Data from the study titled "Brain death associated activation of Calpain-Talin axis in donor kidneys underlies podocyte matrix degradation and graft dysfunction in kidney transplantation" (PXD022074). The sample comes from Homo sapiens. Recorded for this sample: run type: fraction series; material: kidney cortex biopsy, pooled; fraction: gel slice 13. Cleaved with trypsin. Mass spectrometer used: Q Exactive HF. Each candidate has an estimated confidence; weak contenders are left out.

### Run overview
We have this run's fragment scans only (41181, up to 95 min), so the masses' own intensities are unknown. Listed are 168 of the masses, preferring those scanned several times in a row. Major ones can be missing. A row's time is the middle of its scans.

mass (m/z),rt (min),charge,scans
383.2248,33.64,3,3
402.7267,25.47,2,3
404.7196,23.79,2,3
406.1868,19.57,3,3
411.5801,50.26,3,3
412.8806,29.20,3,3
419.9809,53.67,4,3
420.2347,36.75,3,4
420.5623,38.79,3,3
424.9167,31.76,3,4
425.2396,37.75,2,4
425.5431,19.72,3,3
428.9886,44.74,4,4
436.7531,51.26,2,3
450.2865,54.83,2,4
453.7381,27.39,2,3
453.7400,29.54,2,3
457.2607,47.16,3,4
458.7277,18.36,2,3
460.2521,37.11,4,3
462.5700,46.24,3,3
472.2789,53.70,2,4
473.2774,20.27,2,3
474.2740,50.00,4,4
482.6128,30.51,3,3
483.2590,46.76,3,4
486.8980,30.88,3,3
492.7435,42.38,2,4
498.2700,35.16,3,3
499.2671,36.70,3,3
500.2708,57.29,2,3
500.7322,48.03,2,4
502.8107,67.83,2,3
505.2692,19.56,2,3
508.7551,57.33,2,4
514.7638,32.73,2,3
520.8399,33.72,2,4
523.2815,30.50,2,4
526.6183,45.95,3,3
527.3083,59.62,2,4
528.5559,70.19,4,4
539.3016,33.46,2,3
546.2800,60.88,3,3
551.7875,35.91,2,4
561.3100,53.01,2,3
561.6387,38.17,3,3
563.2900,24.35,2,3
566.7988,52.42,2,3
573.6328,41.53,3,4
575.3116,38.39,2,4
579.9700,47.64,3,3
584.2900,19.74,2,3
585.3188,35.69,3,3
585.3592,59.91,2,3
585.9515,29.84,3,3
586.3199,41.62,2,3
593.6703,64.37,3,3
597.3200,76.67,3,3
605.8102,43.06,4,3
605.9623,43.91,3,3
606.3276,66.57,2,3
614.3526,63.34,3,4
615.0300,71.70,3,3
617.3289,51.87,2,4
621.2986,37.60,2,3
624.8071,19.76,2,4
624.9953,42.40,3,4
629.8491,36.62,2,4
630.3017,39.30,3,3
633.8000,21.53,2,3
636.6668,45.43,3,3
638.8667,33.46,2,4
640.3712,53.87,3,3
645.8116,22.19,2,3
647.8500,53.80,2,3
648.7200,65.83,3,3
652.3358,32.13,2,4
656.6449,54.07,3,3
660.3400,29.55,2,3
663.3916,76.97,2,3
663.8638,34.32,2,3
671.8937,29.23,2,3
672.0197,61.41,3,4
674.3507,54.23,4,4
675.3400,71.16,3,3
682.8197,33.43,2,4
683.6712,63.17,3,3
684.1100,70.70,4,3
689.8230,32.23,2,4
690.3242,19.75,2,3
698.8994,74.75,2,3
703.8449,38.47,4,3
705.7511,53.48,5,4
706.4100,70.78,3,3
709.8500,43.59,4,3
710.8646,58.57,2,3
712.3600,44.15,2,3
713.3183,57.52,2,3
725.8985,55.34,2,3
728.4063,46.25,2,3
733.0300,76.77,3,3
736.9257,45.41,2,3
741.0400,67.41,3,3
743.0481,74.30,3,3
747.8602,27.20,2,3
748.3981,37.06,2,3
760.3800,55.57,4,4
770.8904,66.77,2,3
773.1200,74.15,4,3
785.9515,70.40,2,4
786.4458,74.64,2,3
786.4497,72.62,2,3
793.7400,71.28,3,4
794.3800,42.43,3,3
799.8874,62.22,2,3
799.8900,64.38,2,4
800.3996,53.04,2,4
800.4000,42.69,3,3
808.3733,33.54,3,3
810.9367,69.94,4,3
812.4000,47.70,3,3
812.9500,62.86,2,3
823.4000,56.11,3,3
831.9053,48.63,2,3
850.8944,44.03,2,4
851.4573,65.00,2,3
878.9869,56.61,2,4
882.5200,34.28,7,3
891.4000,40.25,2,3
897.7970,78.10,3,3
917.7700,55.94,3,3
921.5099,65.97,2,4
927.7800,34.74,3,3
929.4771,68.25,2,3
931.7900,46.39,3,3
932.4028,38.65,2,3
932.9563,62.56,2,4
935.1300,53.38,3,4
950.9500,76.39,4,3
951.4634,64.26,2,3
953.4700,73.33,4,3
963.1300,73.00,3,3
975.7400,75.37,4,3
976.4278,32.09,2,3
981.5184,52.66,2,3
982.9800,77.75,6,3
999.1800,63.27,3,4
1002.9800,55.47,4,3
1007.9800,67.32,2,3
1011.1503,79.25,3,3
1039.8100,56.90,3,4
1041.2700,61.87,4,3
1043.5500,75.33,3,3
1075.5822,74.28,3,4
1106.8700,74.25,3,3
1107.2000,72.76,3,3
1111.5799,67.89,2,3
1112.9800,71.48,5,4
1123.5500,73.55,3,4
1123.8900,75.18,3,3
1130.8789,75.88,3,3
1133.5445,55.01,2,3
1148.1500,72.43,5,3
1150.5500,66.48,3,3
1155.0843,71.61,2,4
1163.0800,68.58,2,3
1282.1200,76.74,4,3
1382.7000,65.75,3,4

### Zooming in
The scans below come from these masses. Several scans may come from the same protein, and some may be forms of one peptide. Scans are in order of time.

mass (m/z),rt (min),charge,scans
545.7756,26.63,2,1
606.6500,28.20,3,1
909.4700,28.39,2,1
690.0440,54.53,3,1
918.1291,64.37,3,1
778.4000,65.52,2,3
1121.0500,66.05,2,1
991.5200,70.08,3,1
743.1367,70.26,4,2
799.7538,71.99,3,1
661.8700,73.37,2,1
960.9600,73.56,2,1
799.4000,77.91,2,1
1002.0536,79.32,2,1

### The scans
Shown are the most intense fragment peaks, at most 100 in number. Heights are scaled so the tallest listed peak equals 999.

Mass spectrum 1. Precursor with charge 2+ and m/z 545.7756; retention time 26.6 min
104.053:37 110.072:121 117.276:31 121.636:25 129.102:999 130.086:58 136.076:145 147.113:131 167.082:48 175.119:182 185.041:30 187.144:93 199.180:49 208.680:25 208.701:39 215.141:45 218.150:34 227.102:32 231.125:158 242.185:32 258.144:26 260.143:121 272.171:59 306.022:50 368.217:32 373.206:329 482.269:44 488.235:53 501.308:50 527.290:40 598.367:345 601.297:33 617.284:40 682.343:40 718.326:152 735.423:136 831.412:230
Peptide call: MKLTEDPEK
How sure: almost certain, 99%
Annotation: 147.113 (y1), 373.206 (y3), 488.235 (y4), 617.284 (y5), 718.326 (y6), 831.412 (y7), 260.143 (b2), 129.102 (y1-H2O), 130.086 (y1-NH3), 258.144 (y2-H2O), 104.053 (Imm-M)

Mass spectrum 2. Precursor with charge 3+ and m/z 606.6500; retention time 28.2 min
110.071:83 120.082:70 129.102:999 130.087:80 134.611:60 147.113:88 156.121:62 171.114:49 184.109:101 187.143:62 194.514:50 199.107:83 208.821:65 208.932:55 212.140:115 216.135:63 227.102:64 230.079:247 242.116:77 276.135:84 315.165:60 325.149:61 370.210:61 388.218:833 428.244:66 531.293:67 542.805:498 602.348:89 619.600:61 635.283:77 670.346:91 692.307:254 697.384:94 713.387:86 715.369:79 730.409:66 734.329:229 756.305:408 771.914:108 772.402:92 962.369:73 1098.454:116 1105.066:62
Peptide call: M(ox)KLTEDPEKQTLPGSK
How sure: highly likely, 90%
Annotation: 147.113 (y1), 388.218 (y4), 602.348 (y6), 730.409 (y7), 542.805 (y10²⁺), 715.369 (y13²⁺), 771.914 (y14²⁺), 276.135 (b2), 734.329 (b6), 129.102 (y1-H2O), 130.087 (y1-NH3), 216.135 (y2-H2O), 370.210 (y4-H2O), 713.387 (y7-NH3), 212.140 (b2-CH4SO), 242.116 (int PGS), 697.384 (int PEKQTL)

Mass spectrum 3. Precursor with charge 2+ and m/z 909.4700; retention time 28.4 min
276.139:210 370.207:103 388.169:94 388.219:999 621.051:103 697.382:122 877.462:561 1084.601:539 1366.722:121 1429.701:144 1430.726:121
Peptide call: M(ox)KLTEDPEKQTLPGSK
How sure: highly likely, 90%
Annotation: 388.219 (y4), 1084.601 (y10), 1429.701 (y13), 276.139 (b2), 1430.726 (b12), 370.207 (y4-H2O), 1366.722 (b12-CH4SO)

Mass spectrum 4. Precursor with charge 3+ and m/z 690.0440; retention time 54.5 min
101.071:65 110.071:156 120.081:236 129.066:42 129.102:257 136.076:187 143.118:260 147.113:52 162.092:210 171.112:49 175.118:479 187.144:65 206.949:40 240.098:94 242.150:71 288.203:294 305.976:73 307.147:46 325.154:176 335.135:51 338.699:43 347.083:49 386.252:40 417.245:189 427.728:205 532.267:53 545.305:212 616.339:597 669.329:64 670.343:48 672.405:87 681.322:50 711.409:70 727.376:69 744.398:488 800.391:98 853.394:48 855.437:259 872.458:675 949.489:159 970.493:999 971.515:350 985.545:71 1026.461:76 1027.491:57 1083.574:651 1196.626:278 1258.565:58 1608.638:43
Peptide call: AVGVRLDSGDLLQQAQEIR
How sure: almost certain, 99%
Annotation: 175.118 (y1), 288.203 (y2), 417.245 (y3), 545.305 (y4), 616.339 (y5), 744.398 (y6), 872.458 (y7), 985.545 (y8), 171.112 (b2), 711.409 (b7), 970.493 (b10), 1083.574 (b11), 727.376 (y6-NH3), 855.437 (y7-NH3), 427.728 (y7-H2O²⁺), 1196.626 (y10-NH3), 670.343 (y12-H2O²⁺), 143.118 (a2), 242.150 (int LQ), 101.071 (Imm-Q)

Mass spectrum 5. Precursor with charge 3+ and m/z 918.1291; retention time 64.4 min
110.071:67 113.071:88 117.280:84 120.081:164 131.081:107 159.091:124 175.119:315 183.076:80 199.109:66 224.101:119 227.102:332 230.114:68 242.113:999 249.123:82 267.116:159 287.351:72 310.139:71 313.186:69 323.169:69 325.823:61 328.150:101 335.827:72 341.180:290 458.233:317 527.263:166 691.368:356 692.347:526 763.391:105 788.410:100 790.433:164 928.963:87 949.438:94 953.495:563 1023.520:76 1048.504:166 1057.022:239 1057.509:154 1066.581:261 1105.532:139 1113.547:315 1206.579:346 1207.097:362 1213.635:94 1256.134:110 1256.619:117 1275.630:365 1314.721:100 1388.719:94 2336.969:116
Peptide call: (ac)-AQVWLEQVC(cam)AHLGLGVQEPHPGER
How sure: more likely than not, 70%
Annotation: 175.119 (y1), 458.233 (y4), 692.347 (y6), 949.438 (y8), 1048.504 (y9), 1105.532 (y10), 1275.630 (y12), 1388.719 (y13), 763.391 (y14²⁺), 1057.022 (y19²⁺), 1113.547 (y20²⁺), 1206.579 (y21²⁺), 1256.134 (y22²⁺), 242.113 (b2), 341.180 (b3), 527.263 (b4), 224.101 (b2-H2O), 323.169 (b3-H2O), 313.186 (a3), 227.102 (int EP), 110.071 (Imm-H), 159.091 (Imm-W)

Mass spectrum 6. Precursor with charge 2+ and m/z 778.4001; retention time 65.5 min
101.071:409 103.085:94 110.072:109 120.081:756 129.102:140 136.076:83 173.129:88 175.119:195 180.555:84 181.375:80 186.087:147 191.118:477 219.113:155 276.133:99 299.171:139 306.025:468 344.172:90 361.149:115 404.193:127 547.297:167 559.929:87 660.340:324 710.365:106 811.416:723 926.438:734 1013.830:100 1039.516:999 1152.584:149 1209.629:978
Peptide call: AFQGLLDTYSVWR
How sure: almost certain, 99%
Annotation: 175.119 (y1), 547.297 (y4), 710.365 (y5), 811.416 (y6), 926.438 (y7), 1039.516 (y8), 1209.629 (y10), 219.113 (b2), 404.193 (b4), 344.172 (y2-NH3), 660.340 (y11-H2O²⁺), 191.118 (a2), 186.087 (int QG), 276.133 (int FQ), 299.171 (int QGL), 101.071 (Imm-Q), 120.081 (Imm-F), 136.076 (Imm-Y)

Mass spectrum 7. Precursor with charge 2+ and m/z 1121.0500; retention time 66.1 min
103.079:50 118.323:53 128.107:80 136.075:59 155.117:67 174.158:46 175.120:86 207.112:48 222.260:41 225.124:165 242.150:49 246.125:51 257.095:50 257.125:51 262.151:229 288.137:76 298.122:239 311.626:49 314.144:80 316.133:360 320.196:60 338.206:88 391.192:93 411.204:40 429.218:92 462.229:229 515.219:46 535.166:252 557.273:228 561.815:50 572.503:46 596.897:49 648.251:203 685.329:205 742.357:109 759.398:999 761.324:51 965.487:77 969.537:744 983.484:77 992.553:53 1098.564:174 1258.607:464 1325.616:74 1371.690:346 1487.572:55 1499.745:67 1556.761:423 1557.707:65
Peptide call: (ac)-LC(cam)LQQGQLC(cam)EPLPSLAESR
How sure: more likely than not, 80%
Annotation: 175.120 (y1), 262.151 (y2), 391.192 (y3), 462.229 (y4), 759.398 (y7), 969.537 (y9), 1098.564 (y10), 1258.607 (y11), 1371.690 (y12), 1499.745 (y13), 1556.761 (y14), 316.133 (b2), 429.218 (b3), 557.273 (b4), 685.329 (b5), 742.357 (b6), 983.484 (b8), 298.122 (b2-H2O), 411.204 (b3-H2O), 965.487 (b8-H2O), 128.107 (a1), 288.137 (a2), 242.150 (int LQ), 257.125 (int QQ), 314.144 (int QQG)

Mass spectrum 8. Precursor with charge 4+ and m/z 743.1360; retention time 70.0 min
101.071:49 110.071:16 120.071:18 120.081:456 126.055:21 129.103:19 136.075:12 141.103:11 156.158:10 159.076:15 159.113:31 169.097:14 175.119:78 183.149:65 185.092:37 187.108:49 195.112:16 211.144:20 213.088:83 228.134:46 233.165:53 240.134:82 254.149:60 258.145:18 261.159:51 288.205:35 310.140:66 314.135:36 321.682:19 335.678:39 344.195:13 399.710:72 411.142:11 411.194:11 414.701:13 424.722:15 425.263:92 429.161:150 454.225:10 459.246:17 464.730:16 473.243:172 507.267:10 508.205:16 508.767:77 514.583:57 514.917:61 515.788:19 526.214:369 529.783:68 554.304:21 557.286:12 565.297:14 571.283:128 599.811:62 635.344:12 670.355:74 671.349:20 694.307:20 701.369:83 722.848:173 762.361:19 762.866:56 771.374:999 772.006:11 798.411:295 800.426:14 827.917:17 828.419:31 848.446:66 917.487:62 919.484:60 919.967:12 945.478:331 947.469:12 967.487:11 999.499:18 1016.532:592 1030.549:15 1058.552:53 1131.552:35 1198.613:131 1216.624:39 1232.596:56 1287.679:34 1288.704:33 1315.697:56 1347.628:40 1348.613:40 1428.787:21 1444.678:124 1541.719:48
Peptide call: LRDADVQFLASVLPPDTDPAFFEHLR
How sure: almost certain, 99%
Annotation: 175.119 (y1), 288.205 (y2), 425.263 (y3), 554.304 (y4), 701.369 (y5), 848.446 (y6), 424.722 (y6²⁺), 919.484 (y7), 1016.532 (y8), 508.767 (y8²⁺), 1131.552 (y9), 1232.596 (y10), 1347.628 (y11), 1444.678 (y12), 722.848 (y12²⁺), 1541.719 (y13), 771.374 (y13²⁺), 514.583 (y13³⁺), 827.917 (y14²⁺), 800.426 (y21³⁺), 571.283 (b5), 670.355 (b6), 335.678 (b6²⁺), 798.411 (b7), 399.710 (b7²⁺), 945.478 (b8), 473.243 (b8²⁺), 1058.552 (b9), 529.783 (b9²⁺), 565.297 (b10²⁺), 1216.624 (b11), 1315.697 (b12), 1428.787 (b13), 999.499 (y8-NH3), 557.286 (y9-H2O²⁺), 762.361 (y13-H2O²⁺), 762.866 (y13-NH3²⁺), 947.469 (y17-H2O²⁺), 464.730 (b8-NH3²⁺), 1198.613 (b11-H2O), 599.811 (b11-H2O²⁺), 917.487 (a8), 141.103 (int PA-CO), 159.076 (int AS), 159.113 (int SV-CO), 169.097 (int PA), 183.149 (int LP-CO), 185.092 (int PD-CO), 187.108 (int SV), 195.112 (int PP), 211.144 (int LP), 213.088 (int PD), 228.134 (int VQ), 233.165 (int FL-CO), 240.134 (int ASV-H2O), 258.145 (int ASV), 261.159 (int FL), 310.140 (int PPD), 314.135 (int PDT), 429.161 (int PDTD), 526.214 (int PPDTD), 101.071 (Imm-Q), 110.071 (Imm-H), 120.081 (Imm-F), 514.917 (y13³⁺ M+1), 828.419 (y14²⁺ M+1)

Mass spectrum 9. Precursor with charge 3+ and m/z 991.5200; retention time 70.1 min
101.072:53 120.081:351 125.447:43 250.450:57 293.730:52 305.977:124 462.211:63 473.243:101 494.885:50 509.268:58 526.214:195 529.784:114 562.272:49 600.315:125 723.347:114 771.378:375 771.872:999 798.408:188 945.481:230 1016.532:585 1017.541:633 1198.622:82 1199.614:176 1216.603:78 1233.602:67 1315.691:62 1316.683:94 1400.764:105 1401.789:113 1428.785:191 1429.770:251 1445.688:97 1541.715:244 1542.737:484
Peptide call: LRDADVQFLASVLPPDTDPAFFEHLR via the M+3 peak
How sure: about even, 60%
Annotation: 1016.532 (y8), 771.378 (y13²⁺), 798.408 (b7), 945.481 (b8), 473.243 (b8²⁺), 529.784 (b9²⁺), 1315.691 (b12), 1428.785 (b13), 1198.622 (b11-H2O), 1199.614 (b11-NH3), 600.315 (b11-NH3²⁺), 526.214 (int PPDTD), 101.072 (Imm-Q), 120.081 (Imm-F), 1017.541 (y8 M+1), 1316.683 (b12 M+1)

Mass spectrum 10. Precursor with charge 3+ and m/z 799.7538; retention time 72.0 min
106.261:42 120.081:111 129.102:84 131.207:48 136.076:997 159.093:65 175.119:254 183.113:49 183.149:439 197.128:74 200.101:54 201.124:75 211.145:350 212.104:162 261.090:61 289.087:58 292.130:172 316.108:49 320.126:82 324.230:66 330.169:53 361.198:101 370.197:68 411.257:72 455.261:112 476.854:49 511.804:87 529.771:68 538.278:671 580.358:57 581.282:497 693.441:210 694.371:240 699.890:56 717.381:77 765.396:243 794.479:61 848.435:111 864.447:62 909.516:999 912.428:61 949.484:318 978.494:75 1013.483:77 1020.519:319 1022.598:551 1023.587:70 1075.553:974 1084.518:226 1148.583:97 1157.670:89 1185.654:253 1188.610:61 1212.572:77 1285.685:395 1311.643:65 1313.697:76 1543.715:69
Peptide call: AAARPLLTDLYQATM(ox)ALGYWR
How sure: almost certain, 99%
Annotation: 175.119 (y1), 361.198 (y2), 581.282 (y4), 694.371 (y5), 765.396 (y6), 912.428 (y7), 1013.483 (y8), 1084.518 (y9), 1212.572 (y10), 580.358 (b6), 693.441 (b7), 794.479 (b8), 909.516 (b9), 455.261 (b9²⁺), 1022.598 (b10), 511.804 (b10²⁺), 1185.654 (b11), 1313.697 (b12), 848.435 (y7-CH4SO), 949.484 (y8-CH4SO), 1020.519 (y9-CH4SO), 1148.583 (y10-CH4SO), 1311.643 (y11-CH4SO), 1157.670 (a11), 183.149 (int PL-CO), 200.101 (int QA), 211.145 (int PL), 292.130 (int YQ), 320.126 (int ATM(ox)), 324.230 (int PLL), 136.076 (Imm-Y), 159.093 (Imm-W)

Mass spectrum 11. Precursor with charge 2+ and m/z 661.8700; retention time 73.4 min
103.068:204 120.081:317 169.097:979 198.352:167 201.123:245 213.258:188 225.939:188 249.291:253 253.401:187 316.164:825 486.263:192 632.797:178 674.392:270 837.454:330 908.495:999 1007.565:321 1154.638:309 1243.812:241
Peptide call: (+26)-AAFVAYALAFPR
How sure: about even, 40%
Annotation: 674.392 (y6), 837.454 (y7), 908.495 (y8), 1007.565 (y9), 1154.638 (y10), 169.097 (b2), 316.164 (b3), 486.263 (b5), 120.081 (Imm-F)

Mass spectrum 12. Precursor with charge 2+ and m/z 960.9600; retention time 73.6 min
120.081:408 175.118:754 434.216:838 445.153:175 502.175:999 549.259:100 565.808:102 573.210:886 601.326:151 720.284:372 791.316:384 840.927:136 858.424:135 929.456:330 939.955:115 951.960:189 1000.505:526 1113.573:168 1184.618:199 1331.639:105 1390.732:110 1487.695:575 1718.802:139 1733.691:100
Peptide call: C(pyrocam)PFGGAFALAAGLRDC(cam)VR
How sure: about even, 40%
Annotation: 175.118 (y1), 434.216 (y3), 565.808 (y10²⁺), 601.326 (y11²⁺), 840.927 (y16²⁺), 445.153 (b4), 502.175 (b5), 573.210 (b6), 720.284 (b7), 791.316 (b8), 1487.695 (b15), 858.424 (y7-NH3), 929.456 (y8-NH3), 1000.505 (y9-NH3), 1113.573 (y10-NH3), 1184.618 (y11-NH3), 951.960 (precursor-H2O²⁺), 120.081 (Imm-F)

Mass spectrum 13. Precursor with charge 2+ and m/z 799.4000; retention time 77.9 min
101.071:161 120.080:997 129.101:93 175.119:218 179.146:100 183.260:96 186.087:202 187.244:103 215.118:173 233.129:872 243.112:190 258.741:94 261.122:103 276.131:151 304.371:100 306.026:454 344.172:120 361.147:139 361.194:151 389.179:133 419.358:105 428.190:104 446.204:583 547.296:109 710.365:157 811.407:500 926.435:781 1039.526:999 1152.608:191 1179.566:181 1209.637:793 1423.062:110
Against scan 6, this peptide measures about 42.00 Da heavier. Recurring here: scan 6's y1, y4, y5, y6, y7, y8 and y10. Moved by the same mass: that scan's b4 to 446.204.
Peptide call: (ac)-AFQGLLDTYSVWR
How sure: highly likely, 85%
Annotation: 175.119 (y1), 361.194 (y2), 547.296 (y4), 710.365 (y5), 811.407 (y6), 926.435 (y7), 1039.526 (y8), 1152.608 (y9), 1209.637 (y10), 261.122 (b2), 389.179 (b3), 446.204 (b4), 344.172 (y2-NH3), 243.112 (b2-H2O), 428.190 (b4-H2O), 233.129 (a2), 186.087 (int QG), 101.071 (Imm-Q), 120.080 (Imm-F)

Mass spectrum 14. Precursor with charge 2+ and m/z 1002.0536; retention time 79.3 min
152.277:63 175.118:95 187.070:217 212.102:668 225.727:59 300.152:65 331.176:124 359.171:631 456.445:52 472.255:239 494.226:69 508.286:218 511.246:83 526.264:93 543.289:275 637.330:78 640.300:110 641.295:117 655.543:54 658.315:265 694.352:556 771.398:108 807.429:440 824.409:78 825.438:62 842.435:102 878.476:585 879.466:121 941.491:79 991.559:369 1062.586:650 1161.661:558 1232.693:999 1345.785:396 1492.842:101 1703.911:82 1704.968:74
Peptide call: (ac)-SGLPNFLAVALALGELGYR
How sure: about even, 50%
Annotation: 175.118 (y1), 508.286 (y4), 637.330 (y5), 694.352 (y6), 807.429 (y7), 878.476 (y8), 991.559 (y9), 1062.586 (y10), 1161.661 (y11), 1232.693 (y12), 1345.785 (y13), 1492.842 (y14), 1703.911 (y16), 187.070 (b2), 300.152 (b3), 511.246 (b5), 658.315 (b6), 771.398 (b7), 842.435 (b8), 941.491 (b9), 494.226 (b5-NH3), 640.300 (b6-H2O), 641.295 (b6-NH3), 824.409 (b8-H2O), 212.102 (int PN), 359.171 (int PNF), 472.255 (int LPNF), 543.289 (int PNFLA)

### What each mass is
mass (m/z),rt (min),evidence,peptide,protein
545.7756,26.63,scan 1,MKLTEDPEK,NAPRT
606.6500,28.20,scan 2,M(ox)KLTEDPEKQTLPGSK,NAPRT
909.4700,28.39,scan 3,M(ox)KLTEDPEKQTLPGSK,NAPRT
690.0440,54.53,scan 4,AVGVRLDSGDLLQQAQEIR,NAPRT
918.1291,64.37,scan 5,(ac)-AQVWLEQVC(cam)AHLGLGVQEPHPGER (uncertain),"NAPRT, if the peptide is right"
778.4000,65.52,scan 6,AFQGLLDTYSVWR,NAPRT
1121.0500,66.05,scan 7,(ac)-LC(cam)LQQGQLC(cam)EPLPSLAESR (uncertain),"NAPRT, if the peptide is right"
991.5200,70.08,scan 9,LRDADVQFLASVLPPDTDPAFFEHLR via the M+3 peak (uncertain),"NAPRT, if the peptide is right"
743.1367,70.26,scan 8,LRDADVQFLASVLPPDTDPAFFEHLR,NAPRT
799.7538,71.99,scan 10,AAARPLLTDLYQATM(ox)ALGYWR,NAPRT
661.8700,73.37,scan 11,(+26)-AAFVAYALAFPR (only a guess),"NAPRT, if the peptide is right"
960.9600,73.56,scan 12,C(pyrocam)PFGGAFALAAGLRDC(cam)VR (only a guess),"NAPRT, if the peptide is right"
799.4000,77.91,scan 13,(ac)-AFQGLLDTYSVWR,NAPRT
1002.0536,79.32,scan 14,(ac)-SGLPNFLAVALALGELGYR (only a guess),"NAPRT, if the peptide is right"

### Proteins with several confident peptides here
- Scans 1, 2, 3, 4, 6, 8, 10 and 13: 6 peptides of Nicotinate phosphoribosyltransferase (NAPRT, Q6XQN6). These scans cover residues 11-31, 72-97, 282-294, 314-332 and 406-421 of its 538 residues. Scans 5, 7, 9, 11, 12 and 14 may belong here too.